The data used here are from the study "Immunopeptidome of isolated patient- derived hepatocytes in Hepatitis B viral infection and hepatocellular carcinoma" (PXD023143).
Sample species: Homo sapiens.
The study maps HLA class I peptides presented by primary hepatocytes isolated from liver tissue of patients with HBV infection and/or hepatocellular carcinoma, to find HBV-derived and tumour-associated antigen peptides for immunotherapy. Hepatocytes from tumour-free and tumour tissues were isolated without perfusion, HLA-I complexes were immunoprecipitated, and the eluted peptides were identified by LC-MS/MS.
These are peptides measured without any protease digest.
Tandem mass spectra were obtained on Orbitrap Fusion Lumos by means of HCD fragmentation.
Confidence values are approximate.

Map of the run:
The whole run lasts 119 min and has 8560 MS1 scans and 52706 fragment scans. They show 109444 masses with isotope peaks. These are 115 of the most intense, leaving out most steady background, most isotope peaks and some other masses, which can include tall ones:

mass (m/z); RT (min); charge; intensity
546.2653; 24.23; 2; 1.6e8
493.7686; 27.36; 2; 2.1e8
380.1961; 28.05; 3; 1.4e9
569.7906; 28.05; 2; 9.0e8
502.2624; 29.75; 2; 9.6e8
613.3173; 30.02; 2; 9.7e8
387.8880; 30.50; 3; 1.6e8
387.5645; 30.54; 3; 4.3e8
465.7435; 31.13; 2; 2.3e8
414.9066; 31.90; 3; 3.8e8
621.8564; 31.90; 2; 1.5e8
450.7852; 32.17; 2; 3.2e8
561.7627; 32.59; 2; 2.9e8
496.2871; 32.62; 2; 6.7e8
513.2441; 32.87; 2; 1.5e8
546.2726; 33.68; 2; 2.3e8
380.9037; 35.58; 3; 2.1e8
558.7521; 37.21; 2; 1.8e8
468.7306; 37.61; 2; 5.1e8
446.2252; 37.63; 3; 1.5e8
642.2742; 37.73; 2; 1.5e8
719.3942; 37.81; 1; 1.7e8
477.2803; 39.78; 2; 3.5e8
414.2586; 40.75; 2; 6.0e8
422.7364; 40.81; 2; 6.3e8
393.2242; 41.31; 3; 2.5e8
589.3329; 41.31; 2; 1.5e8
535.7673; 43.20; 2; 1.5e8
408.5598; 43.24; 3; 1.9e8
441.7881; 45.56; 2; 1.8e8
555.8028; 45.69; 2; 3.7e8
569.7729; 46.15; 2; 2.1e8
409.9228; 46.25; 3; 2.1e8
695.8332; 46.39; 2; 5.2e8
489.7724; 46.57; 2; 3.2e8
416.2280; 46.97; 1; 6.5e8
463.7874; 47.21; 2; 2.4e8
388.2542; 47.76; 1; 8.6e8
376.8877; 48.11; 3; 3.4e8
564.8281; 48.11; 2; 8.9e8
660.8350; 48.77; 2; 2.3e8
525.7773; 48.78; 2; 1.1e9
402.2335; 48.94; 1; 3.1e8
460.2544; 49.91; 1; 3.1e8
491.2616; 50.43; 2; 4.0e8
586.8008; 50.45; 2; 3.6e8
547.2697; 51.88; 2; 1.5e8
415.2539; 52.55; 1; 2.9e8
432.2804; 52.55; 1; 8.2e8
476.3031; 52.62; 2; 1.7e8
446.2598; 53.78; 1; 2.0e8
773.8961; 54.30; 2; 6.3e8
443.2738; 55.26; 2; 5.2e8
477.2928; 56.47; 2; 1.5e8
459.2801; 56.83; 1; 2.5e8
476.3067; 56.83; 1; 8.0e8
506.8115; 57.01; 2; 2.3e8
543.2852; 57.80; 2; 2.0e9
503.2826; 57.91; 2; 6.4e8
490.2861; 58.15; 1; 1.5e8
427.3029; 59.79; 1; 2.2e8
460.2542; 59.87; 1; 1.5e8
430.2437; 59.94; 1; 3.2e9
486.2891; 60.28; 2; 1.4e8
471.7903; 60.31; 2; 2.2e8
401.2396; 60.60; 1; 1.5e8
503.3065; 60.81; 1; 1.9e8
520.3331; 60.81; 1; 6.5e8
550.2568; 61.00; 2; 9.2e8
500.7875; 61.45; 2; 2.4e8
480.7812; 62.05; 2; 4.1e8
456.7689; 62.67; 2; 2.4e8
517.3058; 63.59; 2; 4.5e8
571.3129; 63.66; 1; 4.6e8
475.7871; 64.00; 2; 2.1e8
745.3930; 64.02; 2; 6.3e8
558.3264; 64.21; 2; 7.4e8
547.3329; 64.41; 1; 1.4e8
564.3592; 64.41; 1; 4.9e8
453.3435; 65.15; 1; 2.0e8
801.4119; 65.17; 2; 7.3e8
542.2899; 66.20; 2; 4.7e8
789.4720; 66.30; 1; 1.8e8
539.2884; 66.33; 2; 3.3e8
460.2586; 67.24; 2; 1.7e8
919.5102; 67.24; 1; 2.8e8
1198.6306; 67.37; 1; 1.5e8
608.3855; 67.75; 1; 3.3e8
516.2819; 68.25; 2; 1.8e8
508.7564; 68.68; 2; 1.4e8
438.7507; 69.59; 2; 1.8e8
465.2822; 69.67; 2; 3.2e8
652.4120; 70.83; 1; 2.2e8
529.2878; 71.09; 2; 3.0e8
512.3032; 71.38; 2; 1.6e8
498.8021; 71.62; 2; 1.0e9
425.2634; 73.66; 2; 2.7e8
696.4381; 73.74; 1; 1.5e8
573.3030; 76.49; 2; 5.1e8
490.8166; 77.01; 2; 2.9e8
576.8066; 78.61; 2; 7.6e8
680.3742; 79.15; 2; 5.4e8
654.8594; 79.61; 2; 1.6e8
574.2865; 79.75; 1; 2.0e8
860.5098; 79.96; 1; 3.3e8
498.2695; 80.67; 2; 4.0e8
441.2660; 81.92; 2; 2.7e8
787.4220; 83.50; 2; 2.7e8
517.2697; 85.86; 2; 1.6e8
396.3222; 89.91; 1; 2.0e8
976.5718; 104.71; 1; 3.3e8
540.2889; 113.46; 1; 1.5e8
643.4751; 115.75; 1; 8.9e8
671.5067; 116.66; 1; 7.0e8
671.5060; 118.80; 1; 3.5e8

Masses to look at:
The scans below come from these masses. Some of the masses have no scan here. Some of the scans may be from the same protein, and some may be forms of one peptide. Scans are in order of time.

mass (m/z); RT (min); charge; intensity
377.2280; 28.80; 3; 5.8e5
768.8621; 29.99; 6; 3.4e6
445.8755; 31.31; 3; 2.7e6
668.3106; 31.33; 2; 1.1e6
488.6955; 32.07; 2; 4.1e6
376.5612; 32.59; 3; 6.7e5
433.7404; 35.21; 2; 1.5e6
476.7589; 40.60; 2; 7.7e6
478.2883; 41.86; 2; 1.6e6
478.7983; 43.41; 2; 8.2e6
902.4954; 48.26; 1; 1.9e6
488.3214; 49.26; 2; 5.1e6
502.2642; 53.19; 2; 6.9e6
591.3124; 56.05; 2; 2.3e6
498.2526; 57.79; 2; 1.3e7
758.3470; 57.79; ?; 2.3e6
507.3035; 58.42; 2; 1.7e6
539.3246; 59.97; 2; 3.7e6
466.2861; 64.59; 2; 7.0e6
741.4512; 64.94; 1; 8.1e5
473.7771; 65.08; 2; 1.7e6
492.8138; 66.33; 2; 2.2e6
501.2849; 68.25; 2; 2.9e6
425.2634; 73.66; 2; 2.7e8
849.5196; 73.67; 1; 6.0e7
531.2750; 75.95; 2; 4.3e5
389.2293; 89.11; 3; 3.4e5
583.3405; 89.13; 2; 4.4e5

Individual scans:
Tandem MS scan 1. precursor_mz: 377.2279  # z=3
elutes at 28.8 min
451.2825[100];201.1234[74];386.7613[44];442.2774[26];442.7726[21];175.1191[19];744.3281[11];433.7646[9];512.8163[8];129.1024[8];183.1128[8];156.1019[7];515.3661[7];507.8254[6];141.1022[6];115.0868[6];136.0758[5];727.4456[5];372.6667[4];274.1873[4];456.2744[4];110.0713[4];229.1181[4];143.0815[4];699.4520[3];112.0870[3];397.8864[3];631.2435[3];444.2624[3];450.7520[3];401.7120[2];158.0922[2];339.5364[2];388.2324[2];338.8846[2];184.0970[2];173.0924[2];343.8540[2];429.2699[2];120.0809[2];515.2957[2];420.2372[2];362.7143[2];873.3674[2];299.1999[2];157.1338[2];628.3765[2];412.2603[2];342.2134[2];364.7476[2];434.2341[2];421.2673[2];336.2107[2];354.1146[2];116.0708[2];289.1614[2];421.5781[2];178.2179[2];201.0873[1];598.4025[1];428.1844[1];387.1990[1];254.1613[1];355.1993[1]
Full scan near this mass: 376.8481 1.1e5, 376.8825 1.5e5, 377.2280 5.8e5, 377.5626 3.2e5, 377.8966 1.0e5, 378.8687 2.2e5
Ranking:
1. DIETRKIVR, near certain
From: WD repeat-containing protein 36 (WDR36, Q8NI36)
Assigned peaks:
y1	175.1191
y2	274.1873
y4	515.3661
y6^2	386.7613
y7^2	451.2825
y8^2	507.8254
y8^3	338.8846
b2	229.1181
y1-NH3	158.0922
y7-H2O^2	442.2774
y7-NH3^2	442.7726
b7-NH3^2	420.2372
a2	201.1234
internal ETR	387.1990
internal ETRK	515.2957
immonium R-NH3	112.0870

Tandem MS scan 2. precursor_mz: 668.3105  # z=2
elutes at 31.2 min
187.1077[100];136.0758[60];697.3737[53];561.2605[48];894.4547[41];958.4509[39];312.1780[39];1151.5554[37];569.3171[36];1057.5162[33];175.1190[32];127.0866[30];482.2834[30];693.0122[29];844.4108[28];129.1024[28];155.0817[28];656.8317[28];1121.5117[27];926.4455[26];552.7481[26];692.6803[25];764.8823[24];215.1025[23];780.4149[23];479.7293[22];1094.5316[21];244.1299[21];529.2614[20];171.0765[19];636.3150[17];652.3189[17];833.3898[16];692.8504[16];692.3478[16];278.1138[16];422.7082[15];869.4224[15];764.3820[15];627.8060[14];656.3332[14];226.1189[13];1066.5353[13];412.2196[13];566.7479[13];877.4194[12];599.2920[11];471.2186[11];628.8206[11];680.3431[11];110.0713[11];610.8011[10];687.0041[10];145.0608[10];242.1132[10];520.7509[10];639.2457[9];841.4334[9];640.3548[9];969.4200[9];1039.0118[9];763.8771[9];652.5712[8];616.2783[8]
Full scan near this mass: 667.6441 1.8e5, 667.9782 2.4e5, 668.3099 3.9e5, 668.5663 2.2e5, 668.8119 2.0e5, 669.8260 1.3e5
Ranking:
1. DVYNM(ox)QSGIHR, near certain
From: WD repeat-containing protein 36 (WDR36, Q8NI36)
Assigned peaks:
y1	175.1190
y2	312.1780
y4	482.2834
y5	569.3171
y6	697.3737
y7	844.4108
y7^2	422.7082
y8	958.4509
y8^2	479.7293
y9	1121.5117
y9^2	561.2605
y10^2	610.8011
b2	215.1025
b5	639.2457
y6-NH3	680.3431
y7-CH4SO	780.4149
y8-CH4SO	894.4547
y8-NH3^2	471.2186
y9-CH4SO	1057.5162
y9-CH4SO^2	529.2614
y9-NH3^2	552.7481
a2	187.1077
internal SG	145.0608
internal YN	278.1138
immonium H	110.0713
immonium Y	136.0758

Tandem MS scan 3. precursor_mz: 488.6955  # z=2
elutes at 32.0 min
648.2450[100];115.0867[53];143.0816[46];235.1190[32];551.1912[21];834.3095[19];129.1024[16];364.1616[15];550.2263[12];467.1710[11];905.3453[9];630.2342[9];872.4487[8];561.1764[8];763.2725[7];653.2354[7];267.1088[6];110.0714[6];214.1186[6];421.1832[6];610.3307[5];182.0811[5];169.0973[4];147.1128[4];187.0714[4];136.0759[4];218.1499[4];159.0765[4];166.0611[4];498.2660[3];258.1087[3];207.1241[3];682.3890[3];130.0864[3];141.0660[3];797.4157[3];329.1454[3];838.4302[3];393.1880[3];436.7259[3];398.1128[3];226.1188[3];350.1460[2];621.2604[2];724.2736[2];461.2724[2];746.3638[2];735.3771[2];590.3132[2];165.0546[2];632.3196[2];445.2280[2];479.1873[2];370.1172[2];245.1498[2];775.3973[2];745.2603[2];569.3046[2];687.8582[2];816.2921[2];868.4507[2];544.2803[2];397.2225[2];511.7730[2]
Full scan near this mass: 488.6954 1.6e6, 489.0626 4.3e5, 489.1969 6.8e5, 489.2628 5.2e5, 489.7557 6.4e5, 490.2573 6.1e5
Ranking:
1. AAADPHECY, near certain
From: Albumin (ALB, P02768)
Assigned peaks:
y1	182.0811
y4	551.1912
y5	648.2450
y6	763.2725
y7	834.3095
y8	905.3453
b2	143.0816
b3	214.1186
b4	329.1454
y5-H2O	630.2342
y6-H2O	745.2603
y7-H2O	816.2921
a2	115.0867
internal AD-CO	159.0765
internal AD	187.0714
internal PH-CO	207.1241
internal PH	235.1190
internal AAD	258.1087
internal HE	267.1088
internal DPH	350.1460
internal PHE	364.1616
internal HEC	370.1172
internal ADPH	421.1832
internal PHEC	467.1710
internal DPHE	479.1873
immonium H	110.0714
immonium Y	136.0759

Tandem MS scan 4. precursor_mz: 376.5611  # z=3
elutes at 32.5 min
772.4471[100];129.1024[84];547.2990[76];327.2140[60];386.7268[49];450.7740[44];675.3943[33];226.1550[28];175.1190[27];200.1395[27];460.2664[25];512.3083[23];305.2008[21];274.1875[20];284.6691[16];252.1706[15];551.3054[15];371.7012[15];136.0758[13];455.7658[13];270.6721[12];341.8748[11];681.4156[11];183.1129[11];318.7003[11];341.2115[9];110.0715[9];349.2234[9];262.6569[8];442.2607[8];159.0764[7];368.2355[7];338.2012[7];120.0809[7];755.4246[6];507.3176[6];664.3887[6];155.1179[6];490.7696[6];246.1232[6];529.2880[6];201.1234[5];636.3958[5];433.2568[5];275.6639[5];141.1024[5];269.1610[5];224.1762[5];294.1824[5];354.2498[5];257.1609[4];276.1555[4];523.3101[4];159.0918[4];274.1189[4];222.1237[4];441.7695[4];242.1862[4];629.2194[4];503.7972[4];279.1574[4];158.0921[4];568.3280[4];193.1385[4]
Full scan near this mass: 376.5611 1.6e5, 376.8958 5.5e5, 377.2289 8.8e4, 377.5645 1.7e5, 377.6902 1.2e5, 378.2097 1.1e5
Ranking:
1. NLKPKSWVR, near certain
From: Transcription elongation factor SPT5 (SUPT5H, O00267)
Assigned peaks:
y1	175.1190
y2	274.1875
y3	460.2664
y4	547.2990
y5	675.3943
y5^2	338.2012
y6	772.4471
y6^2	386.7268
y7^2	450.7740
y8^2	507.3176
y1-NH3	158.0921
y2-NH3	257.1609
y3-NH3^2	222.1237
y4-H2O	529.2880
y6-NH3	755.4246
y7-H2O^2	441.7695
y7-NH3^2	442.2607
a2	200.1395
internal KP	226.1550
internal LK	242.1862
internal SW-CO	246.1232
internal SW	274.1189
internal KPK	354.2498
immonium W	159.0918

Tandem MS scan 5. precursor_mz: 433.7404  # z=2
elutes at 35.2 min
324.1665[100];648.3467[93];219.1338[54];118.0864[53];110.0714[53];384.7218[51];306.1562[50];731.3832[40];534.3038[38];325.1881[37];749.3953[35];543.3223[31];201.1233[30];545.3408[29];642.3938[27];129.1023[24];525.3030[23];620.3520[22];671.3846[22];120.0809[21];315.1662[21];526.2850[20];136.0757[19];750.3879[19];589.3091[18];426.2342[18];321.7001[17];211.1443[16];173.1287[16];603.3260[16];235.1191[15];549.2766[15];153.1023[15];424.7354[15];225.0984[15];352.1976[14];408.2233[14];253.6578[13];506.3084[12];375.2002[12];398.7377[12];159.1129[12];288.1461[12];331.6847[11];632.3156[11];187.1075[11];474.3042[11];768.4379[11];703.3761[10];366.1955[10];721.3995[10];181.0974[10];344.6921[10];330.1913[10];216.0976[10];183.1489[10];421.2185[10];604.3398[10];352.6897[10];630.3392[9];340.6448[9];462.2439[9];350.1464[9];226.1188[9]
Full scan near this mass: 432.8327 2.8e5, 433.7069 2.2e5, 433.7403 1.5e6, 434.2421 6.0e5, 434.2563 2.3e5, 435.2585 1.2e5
Ranking:
1. VSHPLNTV, very likely
From: 55 kDa erythrocyte membrane protein (MPP1, Q00013)
Assigned peaks:
y1	118.0864
y2	219.1338
b2	187.1075
b3	324.1665
b4	421.2185
b5	534.3038
b6	648.3467
b7	749.3953
b7^2	375.2002
y2-H2O	201.1233
y3-H2O	315.1662
y5-H2O	525.3030
y5-NH3	526.2850
y6-H2O^2	331.6847
b3-H2O	306.1562
b6-H2O	630.3392
b7-H2O	731.3832
b7-H2O^2	366.1955
a2	159.1129
a5	506.3084
a6	620.3520
a7	721.3995
precursor-H2O^2	424.7354
internal PL-CO	183.1489
internal PL	211.1443
internal NT	216.0976
internal SH	225.0984
internal HP	235.1191
internal PLN	325.1881
internal PLNT	426.2342
internal HPLN	462.2439
immonium H	110.0714

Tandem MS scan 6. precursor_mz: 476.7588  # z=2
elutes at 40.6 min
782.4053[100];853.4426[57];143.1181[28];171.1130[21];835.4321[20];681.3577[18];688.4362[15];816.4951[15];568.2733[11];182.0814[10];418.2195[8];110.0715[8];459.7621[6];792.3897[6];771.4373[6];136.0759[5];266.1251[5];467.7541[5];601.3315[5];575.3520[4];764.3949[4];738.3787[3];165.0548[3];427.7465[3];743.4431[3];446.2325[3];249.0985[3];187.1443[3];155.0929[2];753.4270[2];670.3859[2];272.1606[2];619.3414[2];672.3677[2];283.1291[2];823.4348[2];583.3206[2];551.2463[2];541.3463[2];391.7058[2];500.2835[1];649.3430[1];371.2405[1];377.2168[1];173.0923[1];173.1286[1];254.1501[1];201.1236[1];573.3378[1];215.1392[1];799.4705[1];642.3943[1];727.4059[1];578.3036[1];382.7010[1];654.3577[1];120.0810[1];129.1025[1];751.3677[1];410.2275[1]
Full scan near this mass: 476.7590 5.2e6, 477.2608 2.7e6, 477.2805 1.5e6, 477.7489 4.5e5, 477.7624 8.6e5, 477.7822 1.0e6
Ranking:
1. VATLRETY, near certain
From: Albumin (ALB, P02768)
Assigned peaks:
y1	182.0814
y2	283.1291
y4	568.2733
y5	681.3577
y6	782.4053
y6^2	391.7058
y7	853.4426
b2	171.1130
b3	272.1606
b5	541.3463
b6	670.3859
b7	771.4373
y4-NH3	551.2463
y6-H2O	764.3949
y6-H2O^2	382.7010
y7-H2O	835.4321
y7-H2O^2	418.2195
b3-H2O	254.1501
b7-H2O	753.4270
b7-H2O^2	377.2168
a2	143.1181
a6	642.3943
a7	743.4431
precursor-H2O^2	467.7541
internal AT	173.0923
internal TL-CO	187.1443
internal TL	215.1392
internal TLR	371.2405
internal TLRE	500.2835
immonium Y	136.0759

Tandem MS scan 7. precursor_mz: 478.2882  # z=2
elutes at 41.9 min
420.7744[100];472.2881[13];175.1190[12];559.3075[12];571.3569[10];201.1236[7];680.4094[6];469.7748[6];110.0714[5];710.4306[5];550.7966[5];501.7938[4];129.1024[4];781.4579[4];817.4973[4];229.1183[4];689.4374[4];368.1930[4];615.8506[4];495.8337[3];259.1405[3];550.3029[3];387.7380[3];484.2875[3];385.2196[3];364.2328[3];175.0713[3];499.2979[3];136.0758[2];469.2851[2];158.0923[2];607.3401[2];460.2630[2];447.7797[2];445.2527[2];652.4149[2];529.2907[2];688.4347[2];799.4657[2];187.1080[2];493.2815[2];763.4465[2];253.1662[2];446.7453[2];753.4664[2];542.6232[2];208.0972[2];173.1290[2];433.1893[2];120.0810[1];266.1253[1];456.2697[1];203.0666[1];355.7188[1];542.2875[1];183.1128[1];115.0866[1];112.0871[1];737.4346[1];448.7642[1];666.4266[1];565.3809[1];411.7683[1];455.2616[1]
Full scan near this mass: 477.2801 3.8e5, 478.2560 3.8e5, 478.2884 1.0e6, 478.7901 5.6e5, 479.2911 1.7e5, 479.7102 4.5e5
Ranking:
1. DLRVPVTR, near certain
From: Pleckstrin homology-like domain family B member 1 (PHLDB1, Q86UU1)
Assigned peaks:
y1	175.1190
y4	472.2881
y5	571.3569
y6^2	364.2328
y7^2	420.7744
b2	229.1183
b3	385.2196
b4	484.2875
b6	680.4094
b7	781.4579
y1-NH3	158.0923
y2-NH3	259.1405
y4-NH3	455.2616
y6-NH3	710.4306
y6-NH3^2	355.7188
y7-H2O^2	411.7683
b3-NH3	368.1930
b7-H2O	763.4465
a2	201.1236
a6	652.4149
a7	753.4664
precursor-H2O^2	469.2851
precursor-NH3^2	469.7748
immonium R-NH3	112.0871

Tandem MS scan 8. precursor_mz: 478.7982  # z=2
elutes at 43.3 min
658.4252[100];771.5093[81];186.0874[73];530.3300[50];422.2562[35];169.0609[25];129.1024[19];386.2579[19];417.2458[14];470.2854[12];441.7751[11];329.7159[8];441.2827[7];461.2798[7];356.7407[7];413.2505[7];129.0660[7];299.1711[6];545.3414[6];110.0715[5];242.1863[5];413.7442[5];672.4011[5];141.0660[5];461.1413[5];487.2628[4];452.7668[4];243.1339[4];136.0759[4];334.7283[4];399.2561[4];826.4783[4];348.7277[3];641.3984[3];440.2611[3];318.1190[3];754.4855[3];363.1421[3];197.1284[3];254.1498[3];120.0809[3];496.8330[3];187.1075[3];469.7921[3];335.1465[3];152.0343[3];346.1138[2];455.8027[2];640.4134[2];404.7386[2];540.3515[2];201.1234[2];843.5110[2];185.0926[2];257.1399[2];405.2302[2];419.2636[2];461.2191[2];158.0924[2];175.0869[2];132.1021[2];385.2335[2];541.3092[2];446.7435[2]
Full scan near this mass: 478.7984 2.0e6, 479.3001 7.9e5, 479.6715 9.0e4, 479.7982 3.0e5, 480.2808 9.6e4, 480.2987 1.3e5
Ranking:
1. GQIKLREI, near certain
From: Origin recognition complex subunit 3 (ORC3, Q9UBD5)
Assigned peaks:
y1	132.1021
y3	417.2458
y4	530.3300
y5	658.4252
y5^2	329.7159
y6	771.5093
y6^2	386.2579
b2	186.0874
b3	299.1711
b5	540.3515
b6^2	348.7277
b7^2	413.2505
y2-H2O	243.1339
y5-H2O	640.4134
y5-NH3	641.3984
y6-NH3	754.4855
y7-H2O^2	441.2827
y7-NH3^2	441.7751
b2-NH3	169.0609
b7-NH3^2	404.7386
a2	158.0924
precursor-H2O^2	469.7921
precursor-NH3^2	470.2854
internal IK	242.1863

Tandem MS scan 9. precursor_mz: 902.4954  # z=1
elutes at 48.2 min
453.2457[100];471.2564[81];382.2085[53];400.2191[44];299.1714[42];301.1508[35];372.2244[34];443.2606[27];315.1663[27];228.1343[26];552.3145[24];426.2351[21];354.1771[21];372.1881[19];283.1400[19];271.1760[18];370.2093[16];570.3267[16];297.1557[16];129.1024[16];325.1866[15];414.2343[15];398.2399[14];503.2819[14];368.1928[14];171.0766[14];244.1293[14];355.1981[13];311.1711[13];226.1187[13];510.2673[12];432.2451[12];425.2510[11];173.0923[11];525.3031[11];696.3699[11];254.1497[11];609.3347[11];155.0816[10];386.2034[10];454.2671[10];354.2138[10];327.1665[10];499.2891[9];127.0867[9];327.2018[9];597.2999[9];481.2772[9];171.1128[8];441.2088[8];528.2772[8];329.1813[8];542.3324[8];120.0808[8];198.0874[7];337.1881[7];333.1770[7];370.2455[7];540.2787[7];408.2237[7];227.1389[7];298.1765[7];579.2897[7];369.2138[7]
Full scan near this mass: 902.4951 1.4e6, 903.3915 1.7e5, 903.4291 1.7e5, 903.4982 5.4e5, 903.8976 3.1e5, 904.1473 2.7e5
Ranking:
1. TAAGVAVGSAV, near certain
From: Coiled-coil-helix-coiled-coil-helix domain-containing protein 2 (CHCHD2, Q9Y6H1) (or a close relative)
Assigned peaks:
y4	333.1770
y5	432.2451
y6	503.2819
b2	173.0923
b3	244.1293
b4	301.1508
b5	400.2191
b6	471.2564
b7	570.3267
y2-H2O	171.1128
y4-H2O	315.1663
y5-H2O	414.2343
b5-H2O	382.2085
b6-H2O	453.2457
b7-H2O	552.3145
b8-H2O	609.3347
b9-H2O	696.3699
a5	372.2244
a6	443.2606
a7	542.3324
internal AGV	228.1343
internal AAGV	299.1714
internal GVAV	327.2018

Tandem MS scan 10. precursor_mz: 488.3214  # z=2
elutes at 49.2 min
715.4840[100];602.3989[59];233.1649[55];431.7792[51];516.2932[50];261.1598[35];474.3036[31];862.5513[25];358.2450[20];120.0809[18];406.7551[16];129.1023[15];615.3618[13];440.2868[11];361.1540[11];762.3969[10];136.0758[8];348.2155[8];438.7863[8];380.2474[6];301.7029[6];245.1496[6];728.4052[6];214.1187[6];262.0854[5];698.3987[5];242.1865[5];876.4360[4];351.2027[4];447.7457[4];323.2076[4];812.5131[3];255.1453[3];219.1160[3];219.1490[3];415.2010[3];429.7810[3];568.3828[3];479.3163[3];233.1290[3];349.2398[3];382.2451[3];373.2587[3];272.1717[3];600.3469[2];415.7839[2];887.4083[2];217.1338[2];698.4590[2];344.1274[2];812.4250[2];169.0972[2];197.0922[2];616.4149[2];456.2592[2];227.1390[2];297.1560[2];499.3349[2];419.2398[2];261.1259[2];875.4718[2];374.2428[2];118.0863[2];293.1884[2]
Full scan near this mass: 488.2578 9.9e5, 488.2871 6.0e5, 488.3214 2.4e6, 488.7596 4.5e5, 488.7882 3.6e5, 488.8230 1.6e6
Ranking:
1. IFLKTRVV, very likely
From: AT-rich interactive domain-containing protein 4A (ARID4A, P29374)
Assigned peaks:
y1	118.0863
y3	373.2587
y4	474.3036
y5	602.3989
y5^2	301.7029
y6	715.4840
y6^2	358.2450
y7	862.5513
y7^2	431.7792
b2	261.1598
b3	374.2428
b6^2	380.2474
b7^2	429.7810
y6-NH3	698.4590
y6-H2O^2	349.2398
b5-H2O^2	293.1884
a2	233.1649
precursor-H2O^2	479.3163
internal LK	242.1865
internal LKTR	499.3349
immonium F	120.0809
Looks chimeric with: VNM(ox)VPFPR, 2+, precursor 488.26. Ions: b2 214.1187, y2 272.1717, b3 361.1540, y3 419.2398, y4 516.2932, y5 615.3618, y6 762.3969, y7 876.4360

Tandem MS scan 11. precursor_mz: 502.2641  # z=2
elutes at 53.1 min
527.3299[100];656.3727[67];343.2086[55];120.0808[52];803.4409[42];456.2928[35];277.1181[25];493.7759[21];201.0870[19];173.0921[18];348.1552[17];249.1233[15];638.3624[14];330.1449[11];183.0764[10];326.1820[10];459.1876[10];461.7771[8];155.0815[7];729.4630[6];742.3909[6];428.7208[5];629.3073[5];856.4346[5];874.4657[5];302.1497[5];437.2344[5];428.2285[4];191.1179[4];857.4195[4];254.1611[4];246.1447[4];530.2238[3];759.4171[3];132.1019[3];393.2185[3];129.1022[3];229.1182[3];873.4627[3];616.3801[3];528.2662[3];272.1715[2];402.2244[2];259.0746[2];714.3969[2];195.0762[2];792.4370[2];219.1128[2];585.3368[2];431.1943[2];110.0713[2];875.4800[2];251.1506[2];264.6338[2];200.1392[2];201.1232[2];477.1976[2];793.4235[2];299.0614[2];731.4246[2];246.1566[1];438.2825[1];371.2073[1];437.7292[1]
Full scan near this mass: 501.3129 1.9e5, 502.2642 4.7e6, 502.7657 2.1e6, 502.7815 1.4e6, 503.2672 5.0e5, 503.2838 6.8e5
Ranking:
1. EAFEAIPRA, near certain
From: T-complex protein 1 subunit theta (CCT8, P50990)
Assigned peaks:
y2	246.1566
y3	343.2086
y4	456.2928
y5	527.3299
y6	656.3727
y7	803.4409
y7^2	402.2244
b2	201.0870
b3	348.1552
b4	477.1976
y3-NH3	326.1820
y4-H2O	438.2825
y6-H2O	638.3624
y7-H2O^2	393.2185
b2-H2O	183.0764
b3-H2O	330.1449
b4-H2O	459.1876
b5-H2O	530.2238
a2	173.0921
internal AF-CO	191.1179
internal AF	219.1128
internal FE-CO	249.1233
internal PR	254.1611
internal FE	277.1181
immonium F	120.0808

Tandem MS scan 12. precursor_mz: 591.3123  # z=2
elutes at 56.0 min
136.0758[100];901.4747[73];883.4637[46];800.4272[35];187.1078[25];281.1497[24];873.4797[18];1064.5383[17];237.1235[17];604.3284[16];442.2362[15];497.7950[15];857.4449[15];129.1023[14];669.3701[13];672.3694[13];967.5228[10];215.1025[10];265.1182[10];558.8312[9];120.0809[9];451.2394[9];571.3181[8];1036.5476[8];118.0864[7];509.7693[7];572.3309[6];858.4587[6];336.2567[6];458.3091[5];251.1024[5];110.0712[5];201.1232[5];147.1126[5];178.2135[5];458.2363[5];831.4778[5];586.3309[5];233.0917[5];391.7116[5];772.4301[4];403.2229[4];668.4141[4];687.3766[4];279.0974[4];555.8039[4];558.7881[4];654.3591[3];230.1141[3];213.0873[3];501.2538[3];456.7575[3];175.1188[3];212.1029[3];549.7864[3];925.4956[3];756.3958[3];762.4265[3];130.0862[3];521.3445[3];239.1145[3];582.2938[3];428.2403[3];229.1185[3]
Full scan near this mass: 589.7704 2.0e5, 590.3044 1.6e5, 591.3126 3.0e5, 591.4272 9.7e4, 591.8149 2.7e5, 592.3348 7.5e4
Ranking:
1. DVSRLTQTYV, near certain
From: Multidrug and toxin extrusion protein 1 (SLC47A1, Q96FL8)
Assigned peaks:
y1	118.0864
y2	281.1497
y8	967.5228
b2	215.1025
b4	458.2363
b5	571.3181
b6	672.3694
b7	800.4272
b8	901.4747
b8^2	451.2394
b9	1064.5383
b6-H2O	654.3591
b7-H2O^2	391.7116
b8-H2O	883.4637
b8-H2O^2	442.2362
a2	187.1078
a7	772.4301
a8	873.4797
a9	1036.5476
internal TQ-H2O	212.1029
internal TQ	230.1141
internal TY-CO	237.1235
internal TY	265.1182
immonium Y	136.0758

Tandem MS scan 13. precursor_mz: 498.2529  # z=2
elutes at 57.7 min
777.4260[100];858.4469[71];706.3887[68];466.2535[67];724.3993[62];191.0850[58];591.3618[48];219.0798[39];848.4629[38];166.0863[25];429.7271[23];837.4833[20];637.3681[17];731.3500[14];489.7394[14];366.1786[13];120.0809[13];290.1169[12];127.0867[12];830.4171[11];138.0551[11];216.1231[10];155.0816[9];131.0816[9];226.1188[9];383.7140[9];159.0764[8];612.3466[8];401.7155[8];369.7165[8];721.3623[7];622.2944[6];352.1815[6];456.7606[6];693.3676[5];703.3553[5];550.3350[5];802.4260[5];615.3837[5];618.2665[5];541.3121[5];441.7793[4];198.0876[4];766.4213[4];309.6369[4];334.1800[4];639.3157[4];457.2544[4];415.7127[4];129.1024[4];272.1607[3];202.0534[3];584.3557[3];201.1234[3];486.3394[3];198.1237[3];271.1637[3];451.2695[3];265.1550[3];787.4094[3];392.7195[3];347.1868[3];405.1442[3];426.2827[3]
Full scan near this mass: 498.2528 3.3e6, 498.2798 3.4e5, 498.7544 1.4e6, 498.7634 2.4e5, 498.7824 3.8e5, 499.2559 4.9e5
Ranking:
1. M(ox)AADGRLVF, near certain
From: WD repeat-containing protein 36 (WDR36, Q8NI36)
Assigned peaks:
y1	166.0863
y2	265.1550
y5	591.3618
y6	706.3887
y7	777.4260
y8	848.4629
b2	219.0798
b3	290.1169
b4	405.1442
b6	618.2665
b6^2	309.6369
b7	731.3500
b7^2	366.1786
b8	830.4171
b8^2	415.7127
b2-CH4SO	155.0816
b3-CH4SO	226.1188
b8-CH4SO	766.4213
a2	191.0850
a7	703.3553
a8	802.4260
precursor-CH4SO^2	466.2535
precursor-NH3^2	489.7394
internal GRLV	426.2827
immonium F	120.0809

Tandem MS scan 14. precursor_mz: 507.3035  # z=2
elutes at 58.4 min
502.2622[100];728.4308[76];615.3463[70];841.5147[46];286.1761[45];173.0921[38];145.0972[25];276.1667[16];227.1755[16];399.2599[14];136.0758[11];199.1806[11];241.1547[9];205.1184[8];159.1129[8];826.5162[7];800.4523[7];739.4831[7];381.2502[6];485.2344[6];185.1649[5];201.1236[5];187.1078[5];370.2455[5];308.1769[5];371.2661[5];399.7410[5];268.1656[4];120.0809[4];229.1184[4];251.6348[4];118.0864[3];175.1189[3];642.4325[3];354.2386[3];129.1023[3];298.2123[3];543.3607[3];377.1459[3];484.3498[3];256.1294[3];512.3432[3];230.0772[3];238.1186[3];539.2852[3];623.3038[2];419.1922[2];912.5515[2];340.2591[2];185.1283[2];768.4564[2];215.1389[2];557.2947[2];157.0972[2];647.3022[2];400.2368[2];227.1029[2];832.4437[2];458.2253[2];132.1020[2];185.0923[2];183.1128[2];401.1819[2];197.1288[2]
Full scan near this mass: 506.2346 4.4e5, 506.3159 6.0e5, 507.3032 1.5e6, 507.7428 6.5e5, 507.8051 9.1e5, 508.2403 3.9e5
Ranking:
1. TALLLPETR, near certain
From: Solute carrier family 22 member 7 (SLC22A7, Q9Y694)
Assigned peaks:
y1	175.1189
y2	276.1667
y4	502.2622
y4^2	251.6348
y5	615.3463
y5^2	308.1769
y6	728.4308
y7	841.5147
y8	912.5515
b2	173.0921
b3	286.1761
b4	399.2599
b5	512.3432
y4-NH3	485.2344
b3-H2O	268.1656
b4-H2O	381.2502
a2	145.0972
a4	371.2661
a5	484.3498
internal AL	185.1283
internal LL-CO	199.1806
internal PE	227.1029
internal LL	227.1755
internal ALL	298.2123
internal LLL	340.2591

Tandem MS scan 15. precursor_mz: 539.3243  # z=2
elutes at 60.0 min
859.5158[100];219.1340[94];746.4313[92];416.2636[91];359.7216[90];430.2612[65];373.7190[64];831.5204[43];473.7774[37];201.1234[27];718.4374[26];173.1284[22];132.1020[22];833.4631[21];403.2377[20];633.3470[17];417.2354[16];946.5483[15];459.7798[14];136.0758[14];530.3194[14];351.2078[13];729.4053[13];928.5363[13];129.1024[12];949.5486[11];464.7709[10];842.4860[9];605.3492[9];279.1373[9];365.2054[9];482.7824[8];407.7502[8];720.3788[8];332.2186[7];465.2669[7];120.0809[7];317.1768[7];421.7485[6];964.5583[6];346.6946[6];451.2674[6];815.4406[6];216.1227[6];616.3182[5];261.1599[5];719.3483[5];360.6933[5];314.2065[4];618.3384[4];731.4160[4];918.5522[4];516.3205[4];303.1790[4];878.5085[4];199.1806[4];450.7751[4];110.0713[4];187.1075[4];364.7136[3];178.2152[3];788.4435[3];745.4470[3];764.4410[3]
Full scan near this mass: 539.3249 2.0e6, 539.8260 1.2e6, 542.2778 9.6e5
Ranking:
1. KARNYLLSL, near certain
From: Mitogen-activated protein kinase 1 (MAPK1, P28482)
Assigned peaks:
y1	132.1020
y2	219.1340
y3	332.2186
y7	878.5085
y8	949.5486
b5	633.3470
b5^2	317.1768
b6	746.4313
b6^2	373.7190
b7	859.5158
b7^2	430.2612
b8	946.5483
b8^2	473.7774
y2-H2O	201.1234
y3-H2O	314.2065
b5-NH3	616.3182
b6-NH3	729.4053
b6-H2O^2	364.7136
b6-NH3^2	365.2054
b7-NH3	842.4860
b7-NH3^2	421.7485
b8-H2O	928.5363
b8-H2O^2	464.7709
b8-NH3^2	465.2669
a5	605.3492
a6	718.4374
a7	831.5204
a8	918.5522
precursor-H2O^2	530.3194
immonium Y	136.0758

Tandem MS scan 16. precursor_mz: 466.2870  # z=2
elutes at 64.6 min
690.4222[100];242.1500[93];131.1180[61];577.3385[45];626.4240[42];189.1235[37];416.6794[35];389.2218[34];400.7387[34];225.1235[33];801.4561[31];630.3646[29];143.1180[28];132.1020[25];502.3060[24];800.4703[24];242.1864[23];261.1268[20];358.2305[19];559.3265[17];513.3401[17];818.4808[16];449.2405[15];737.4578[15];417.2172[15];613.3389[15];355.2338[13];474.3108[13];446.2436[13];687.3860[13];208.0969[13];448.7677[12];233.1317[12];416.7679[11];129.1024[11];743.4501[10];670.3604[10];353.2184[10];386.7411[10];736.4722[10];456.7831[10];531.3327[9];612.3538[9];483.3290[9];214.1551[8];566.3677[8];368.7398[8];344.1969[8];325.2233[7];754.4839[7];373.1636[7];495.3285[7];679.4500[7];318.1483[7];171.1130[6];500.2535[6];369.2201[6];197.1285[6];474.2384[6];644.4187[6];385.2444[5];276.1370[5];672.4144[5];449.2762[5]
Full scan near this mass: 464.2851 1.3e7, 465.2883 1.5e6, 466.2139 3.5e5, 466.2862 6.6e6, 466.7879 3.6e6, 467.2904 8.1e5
Ranking:
1. LQLKM(ox)IGI, near certain
From: T-complex protein 1 subunit eta (CCT7, Q99832)
Assigned peaks:
y1	132.1020
y2	189.1235
y4	449.2405
y5	577.3385
y6	690.4222
y7	818.4808
b2	242.1500
b3	355.2338
b4	483.3290
b5	630.3646
b6	743.4501
b7	800.4703
b7^2	400.7387
y2-H2O	171.1130
y4-CH4SO	385.2444
y5-CH4SO	513.3401
y6-CH4SO	626.4240
y7-CH4SO	754.4839
y7-NH3	801.4561
b2-NH3	225.1235
b5-CH4SO	566.3677
b5-H2O	612.3538
b5-NH3	613.3389
b6-CH4SO	679.4500
b7-CH4SO	736.4722
a2	214.1551
internal M(ox)I-CO	233.1317
internal LK	242.1864
internal M(ox)I	261.1268
internal KM(ox)	276.1370
internal M(ox)IG	318.1483
internal LKM(ox)	389.2218
internal KM(ox)IG	446.2436
internal LKM(ox)I	502.3060

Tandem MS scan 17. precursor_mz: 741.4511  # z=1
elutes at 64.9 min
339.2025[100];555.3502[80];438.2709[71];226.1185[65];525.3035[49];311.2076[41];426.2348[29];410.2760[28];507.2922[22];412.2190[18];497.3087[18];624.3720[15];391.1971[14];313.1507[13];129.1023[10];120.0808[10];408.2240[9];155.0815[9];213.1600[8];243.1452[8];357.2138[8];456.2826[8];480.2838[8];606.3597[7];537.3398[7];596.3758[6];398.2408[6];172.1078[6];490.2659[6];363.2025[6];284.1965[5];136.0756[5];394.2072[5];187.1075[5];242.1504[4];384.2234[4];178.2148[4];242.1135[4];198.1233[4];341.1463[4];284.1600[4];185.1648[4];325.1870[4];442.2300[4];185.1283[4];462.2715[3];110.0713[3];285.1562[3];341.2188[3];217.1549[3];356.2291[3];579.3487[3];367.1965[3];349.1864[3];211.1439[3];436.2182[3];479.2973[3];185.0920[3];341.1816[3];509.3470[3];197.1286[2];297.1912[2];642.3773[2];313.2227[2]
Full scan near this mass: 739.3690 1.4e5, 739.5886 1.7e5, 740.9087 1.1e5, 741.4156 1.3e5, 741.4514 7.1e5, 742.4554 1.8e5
Ranking:
1. VSPGALVV, near certain
From: Plexin-B1 (PLXNB1, O43157)
Assigned peaks:
y2	217.1549
y6	555.3502
y7	642.3773
b2	187.1075
b3	284.1600
b4	341.1816
b5	412.2190
b6	525.3035
b7	624.3720
b5-H2O	394.2072
b6-H2O	507.2922
b7-H2O	606.3597
a5	384.2234
a6	497.3087
a7	596.3758
internal PGA	226.1185
internal SPG	242.1135
internal GAL	242.1504
internal ALV	284.1965
internal SPGA	313.1507
internal PGAL	339.2025
internal GALV	341.2188
internal PGALV	438.2709

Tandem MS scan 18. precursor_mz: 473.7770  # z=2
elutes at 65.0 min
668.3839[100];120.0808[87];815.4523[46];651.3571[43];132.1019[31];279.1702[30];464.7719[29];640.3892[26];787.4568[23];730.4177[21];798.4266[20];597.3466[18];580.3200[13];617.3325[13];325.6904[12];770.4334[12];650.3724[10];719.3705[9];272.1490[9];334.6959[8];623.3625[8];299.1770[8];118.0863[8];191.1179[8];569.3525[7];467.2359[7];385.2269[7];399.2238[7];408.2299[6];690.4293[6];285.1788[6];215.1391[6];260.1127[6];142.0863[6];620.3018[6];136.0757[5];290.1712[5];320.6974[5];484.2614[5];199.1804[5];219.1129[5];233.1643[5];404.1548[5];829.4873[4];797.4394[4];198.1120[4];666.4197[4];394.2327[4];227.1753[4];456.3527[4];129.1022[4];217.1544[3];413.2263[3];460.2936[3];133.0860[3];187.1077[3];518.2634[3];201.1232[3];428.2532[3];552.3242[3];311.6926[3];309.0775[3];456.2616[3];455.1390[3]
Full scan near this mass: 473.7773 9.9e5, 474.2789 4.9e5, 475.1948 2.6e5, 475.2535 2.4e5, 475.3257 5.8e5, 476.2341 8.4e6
Ranking:
1. QQRALAFI, near certain
From: Nucleolar complex protein 3 homolog (NOC3L, Q8WTT2)
Assigned peaks:
y1	132.1019
y2	279.1702
y6	690.4293
b3	413.2263
b4	484.2614
b5	597.3466
b5^2	299.1770
b6	668.3839
b6^2	334.6959
b7	815.4523
b7^2	408.2299
b4-NH3	467.2359
b5-NH3	580.3200
b5-H2O^2	290.1712
b6-H2O	650.3724
b6-NH3	651.3571
b6-H2O^2	325.6904
b7-H2O	797.4394
b7-NH3	798.4266
b7-H2O^2	399.2238
a3	385.2269
a5	569.3525
a6	640.3892
a7	787.4568
precursor-H2O^2	464.7719
internal AF-CO	191.1179
internal AF	219.1129
immonium F	120.0808

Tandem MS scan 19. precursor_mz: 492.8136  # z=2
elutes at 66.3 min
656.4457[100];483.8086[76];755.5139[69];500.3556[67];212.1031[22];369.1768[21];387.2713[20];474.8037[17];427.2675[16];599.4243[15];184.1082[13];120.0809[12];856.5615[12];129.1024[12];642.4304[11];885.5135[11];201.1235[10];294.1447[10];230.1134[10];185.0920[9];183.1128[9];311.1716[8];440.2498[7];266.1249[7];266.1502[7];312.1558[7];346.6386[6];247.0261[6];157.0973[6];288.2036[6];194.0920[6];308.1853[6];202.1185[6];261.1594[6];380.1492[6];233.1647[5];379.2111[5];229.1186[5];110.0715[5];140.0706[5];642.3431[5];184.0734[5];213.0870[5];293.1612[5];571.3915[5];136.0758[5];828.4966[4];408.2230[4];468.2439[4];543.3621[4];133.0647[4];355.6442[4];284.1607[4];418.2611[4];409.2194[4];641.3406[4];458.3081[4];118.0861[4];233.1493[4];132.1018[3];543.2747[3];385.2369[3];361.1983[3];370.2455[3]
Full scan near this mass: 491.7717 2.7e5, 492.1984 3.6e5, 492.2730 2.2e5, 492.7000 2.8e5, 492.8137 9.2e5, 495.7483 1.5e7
Ranking:
1. QTVGVIVRL, near certain
From: Transcription elongation factor SPT5 (SUPT5H, O00267)
Assigned peaks:
y1	132.1018
y2	288.2036
y3	387.2713
y4	500.3556
y5	599.4243
y6	656.4457
y7	755.5139
y8	856.5615
b2	230.1134
b8^2	427.2675
y3-NH3	370.2455
b2-H2O	212.1031
b2-NH3	213.0870
b3-H2O	311.1716
b3-NH3	312.1558
b4-NH3	369.1768
b5-NH3	468.2439
b8-H2O^2	418.2611
a2	202.1185
precursor-H2O^2	483.8086
internal VG-CO	129.1024
internal VG	157.0973
internal TV-H2O	183.1128
internal TV	201.1235

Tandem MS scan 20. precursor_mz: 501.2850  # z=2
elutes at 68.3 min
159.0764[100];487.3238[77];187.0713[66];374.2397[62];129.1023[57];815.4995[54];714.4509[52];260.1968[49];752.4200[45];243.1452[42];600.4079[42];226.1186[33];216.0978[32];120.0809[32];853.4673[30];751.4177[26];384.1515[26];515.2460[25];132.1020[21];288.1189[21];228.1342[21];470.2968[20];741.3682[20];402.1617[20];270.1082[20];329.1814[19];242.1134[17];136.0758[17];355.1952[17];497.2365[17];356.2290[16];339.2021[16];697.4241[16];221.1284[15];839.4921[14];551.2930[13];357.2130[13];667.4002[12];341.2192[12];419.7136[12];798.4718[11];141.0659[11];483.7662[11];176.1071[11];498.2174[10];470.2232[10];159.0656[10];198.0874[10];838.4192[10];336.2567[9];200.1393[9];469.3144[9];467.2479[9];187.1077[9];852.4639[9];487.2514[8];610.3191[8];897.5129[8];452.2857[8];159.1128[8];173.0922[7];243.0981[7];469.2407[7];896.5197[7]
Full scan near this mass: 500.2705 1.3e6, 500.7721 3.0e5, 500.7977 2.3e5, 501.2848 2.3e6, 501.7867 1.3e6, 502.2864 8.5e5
Ranking:
1. DATNILNKL, near certain
From: T-complex protein 1 subunit eta (CCT7, Q99832)
Assigned peaks:
y1	132.1020
y2	260.1968
y3	374.2397
y4	487.3238
y5	600.4079
y6	714.4509
y7	815.4995
b2	187.0713
b3	288.1189
b4	402.1617
b5	515.2460
y3-H2O	356.2290
y3-NH3	357.2130
y4-H2O	469.3144
y4-NH3	470.2968
y6-NH3	697.4241
y7-NH3	798.4718
b3-H2O	270.1082
b4-H2O	384.1515
b5-H2O	497.2365
b5-NH3	498.2174
b6-H2O	610.3191
b8-H2O	852.4639
a2	159.0764
a5	487.2514
internal AT	173.0922
internal TN-H2O	198.0874
internal NI-CO	200.1393
internal TN	216.0978
internal NI	228.1342
internal NK	243.1452
internal TNI	329.1814
internal NIL	341.2192

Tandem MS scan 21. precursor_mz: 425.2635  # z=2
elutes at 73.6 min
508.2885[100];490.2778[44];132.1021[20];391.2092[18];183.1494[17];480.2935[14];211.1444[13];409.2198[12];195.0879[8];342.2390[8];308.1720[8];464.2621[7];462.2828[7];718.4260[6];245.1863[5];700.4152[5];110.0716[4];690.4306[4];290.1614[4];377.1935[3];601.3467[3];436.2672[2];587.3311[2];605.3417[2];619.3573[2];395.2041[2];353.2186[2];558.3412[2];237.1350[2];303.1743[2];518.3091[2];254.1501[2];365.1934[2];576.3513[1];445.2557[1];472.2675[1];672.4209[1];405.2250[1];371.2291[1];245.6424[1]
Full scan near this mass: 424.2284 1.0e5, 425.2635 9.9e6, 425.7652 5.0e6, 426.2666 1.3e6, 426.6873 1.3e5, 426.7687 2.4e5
Ranking:
1. HGLTVPLI, near certain
From: V-type proton ATPase subunit e 1 (ATP6V0E1, O15342)
Assigned peaks:
y1	132.1021
y2	245.1863
y3	342.2390
b2	195.0879
b3	308.1720
b4	409.2198
b5	508.2885
b6	605.3417
b6^2	303.1743
b7	718.4260
b3-H2O	290.1614
b4-H2O	391.2092
b5-H2O	490.2778
b5-H2O^2	245.6424
b6-H2O	587.3311
b7-H2O	700.4152
a5	480.2935
a7	690.4306
internal PL-CO	183.1494
internal PL	211.1444
internal GLTV	371.2291
immonium H	110.0716

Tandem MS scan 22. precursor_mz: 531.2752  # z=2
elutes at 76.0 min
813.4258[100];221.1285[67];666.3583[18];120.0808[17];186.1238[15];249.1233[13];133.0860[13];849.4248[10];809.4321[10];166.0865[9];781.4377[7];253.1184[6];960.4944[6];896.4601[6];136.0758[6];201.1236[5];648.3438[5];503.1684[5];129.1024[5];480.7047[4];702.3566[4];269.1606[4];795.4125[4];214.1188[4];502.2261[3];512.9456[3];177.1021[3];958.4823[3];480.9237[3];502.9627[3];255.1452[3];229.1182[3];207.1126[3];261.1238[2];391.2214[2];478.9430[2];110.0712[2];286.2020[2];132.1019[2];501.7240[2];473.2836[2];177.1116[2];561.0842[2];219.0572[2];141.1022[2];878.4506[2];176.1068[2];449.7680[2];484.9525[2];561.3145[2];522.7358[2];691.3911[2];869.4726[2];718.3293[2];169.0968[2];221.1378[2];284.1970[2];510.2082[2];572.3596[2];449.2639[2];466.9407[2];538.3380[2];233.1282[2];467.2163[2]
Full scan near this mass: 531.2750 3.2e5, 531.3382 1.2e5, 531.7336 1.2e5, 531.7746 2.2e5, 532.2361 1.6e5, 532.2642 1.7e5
Ranking:
1. TFFSRGLSF, near certain
From: Transmembrane protein 42 (TMEM42, Q69YG0)
Assigned peaks:
y1	166.0865
y2	253.1184
y6	666.3583
y7	813.4258
y8	960.4944
b2	249.1233
b7	809.4321
b8	896.4601
y5-H2O	561.3145
y6-H2O	648.3438
y7-H2O	795.4125
b8-H2O	878.4506
a2	221.1285
a7	781.4377
internal LS	201.1236
immonium F	120.0808

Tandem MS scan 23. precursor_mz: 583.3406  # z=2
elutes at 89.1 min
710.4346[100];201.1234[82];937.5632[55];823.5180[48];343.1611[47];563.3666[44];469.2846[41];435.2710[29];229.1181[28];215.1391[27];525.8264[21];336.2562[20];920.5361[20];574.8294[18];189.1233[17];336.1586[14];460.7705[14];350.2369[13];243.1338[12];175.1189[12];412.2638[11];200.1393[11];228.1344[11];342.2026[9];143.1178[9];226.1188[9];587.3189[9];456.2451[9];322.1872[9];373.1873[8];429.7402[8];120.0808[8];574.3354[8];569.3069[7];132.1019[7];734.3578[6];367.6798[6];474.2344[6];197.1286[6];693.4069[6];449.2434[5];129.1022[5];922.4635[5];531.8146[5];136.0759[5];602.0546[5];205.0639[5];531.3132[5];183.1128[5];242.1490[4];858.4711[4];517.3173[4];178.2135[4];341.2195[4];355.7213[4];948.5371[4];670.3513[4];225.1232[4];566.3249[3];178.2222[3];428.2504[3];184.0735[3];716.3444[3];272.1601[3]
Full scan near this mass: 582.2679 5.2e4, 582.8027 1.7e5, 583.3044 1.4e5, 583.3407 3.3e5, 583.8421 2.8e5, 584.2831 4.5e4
Ranking:
1. DLNLFKLFR, near certain
From: AT-rich interactive domain-containing protein 4A (ARID4A, P29374)
Assigned peaks:
y1	175.1189
y2	322.1872
y3	435.2710
y4	563.3666
y5	710.4346
y5^2	355.7213
y6	823.5180
y6^2	412.2638
y7	937.5632
y7^2	469.2846
y8^2	525.8264
b2	229.1181
b3	343.1611
b4	456.2451
y5-NH3	693.4069
y7-NH3	920.5361
y7-NH3^2	460.7705
y8-NH3^2	517.3173
a2	201.1234
a4	428.2504
precursor-H2O^2	574.3354
precursor-NH3^2	574.8294
internal LN-CO	200.1393
internal LN	228.1344
internal LNL	341.2195
immonium F	120.0808

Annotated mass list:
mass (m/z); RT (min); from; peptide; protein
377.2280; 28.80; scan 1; DIETRKIVR; WDR36
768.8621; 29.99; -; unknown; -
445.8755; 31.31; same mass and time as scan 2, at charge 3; DVYNM(ox)QSGIHR; WDR36
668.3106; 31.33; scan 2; DVYNM(ox)QSGIHR; WDR36
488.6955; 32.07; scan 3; AAADPHECY; ALB
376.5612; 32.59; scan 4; NLKPKSWVR; SUPT5H
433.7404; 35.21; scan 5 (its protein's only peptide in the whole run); VSHPLNTV; MPP1 (rests on one peptide)
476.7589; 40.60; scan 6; VATLRETY; ALB
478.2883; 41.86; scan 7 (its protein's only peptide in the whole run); DLRVPVTR; PHLDB1 (rests on one peptide)
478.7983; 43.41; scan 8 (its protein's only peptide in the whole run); GQIKLREI; ORC3 (rests on one peptide)
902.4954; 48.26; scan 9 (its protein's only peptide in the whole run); TAAGVAVGSAV; CHCHD2 (or a close relative) (rests on one peptide)
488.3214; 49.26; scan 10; IFLKTRVV; ARID4A
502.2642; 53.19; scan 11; EAFEAIPRA; CCT8
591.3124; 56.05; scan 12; DVSRLTQTYV; SLC47A1
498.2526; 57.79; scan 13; M(ox)AADGRLVF; WDR36
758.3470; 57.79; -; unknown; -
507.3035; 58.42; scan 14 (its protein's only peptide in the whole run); TALLLPETR; SLC22A7 (rests on one peptide)
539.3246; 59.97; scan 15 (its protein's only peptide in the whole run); KARNYLLSL; MAPK1 (rests on one peptide)
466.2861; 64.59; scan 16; LQLKM(ox)IGI; CCT7
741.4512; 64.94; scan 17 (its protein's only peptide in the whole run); VSPGALVV; PLXNB1 (rests on one peptide)
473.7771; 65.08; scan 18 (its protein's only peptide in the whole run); QQRALAFI; NOC3L (rests on one peptide)
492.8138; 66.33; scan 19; QTVGVIVRL; SUPT5H
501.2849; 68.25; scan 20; DATNILNKL; CCT7
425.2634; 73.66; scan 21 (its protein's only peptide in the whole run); HGLTVPLI; ATP6V0E1 (rests on one peptide)
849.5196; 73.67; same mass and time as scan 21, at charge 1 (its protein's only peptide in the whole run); HGLTVPLI; ATP6V0E1 (rests on one peptide)
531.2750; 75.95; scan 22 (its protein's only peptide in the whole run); TFFSRGLSF; TMEM42 (rests on one peptide)
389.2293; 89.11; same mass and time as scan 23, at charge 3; DLNLFKLFR; ARID4A
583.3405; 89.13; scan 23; DLNLFKLFR; ARID4A

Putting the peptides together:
- Scans 1, 2 and 13: 3 peptides of WD repeat-containing protein 36 (WDR36, Q8NI36). These scans cover residues 74-82, 463-473 and 552-560 of its 895 residues.
- Scans 3 and 6: 2 peptides of Albumin (ALB, P02768). These scans cover residues 101-108 and 386-394 of its 609 residues.
- Scans 4 and 19: 2 peptides of Transcription elongation factor SPT5 (SUPT5H, O00267). These scans cover residues 272-280 and 545-553 of its 1087 residues.
- Scans 10 and 23: 2 peptides of AT-rich interactive domain-containing protein 4A (ARID4A, P29374). These scans cover residues 253-260 and 340-348 of its 1257 residues.
- Scans 16 and 20: 2 peptides of T-complex protein 1 subunit eta (CCT7, Q99832). These scans cover residues 190-197 and 456-464 of its 543 residues.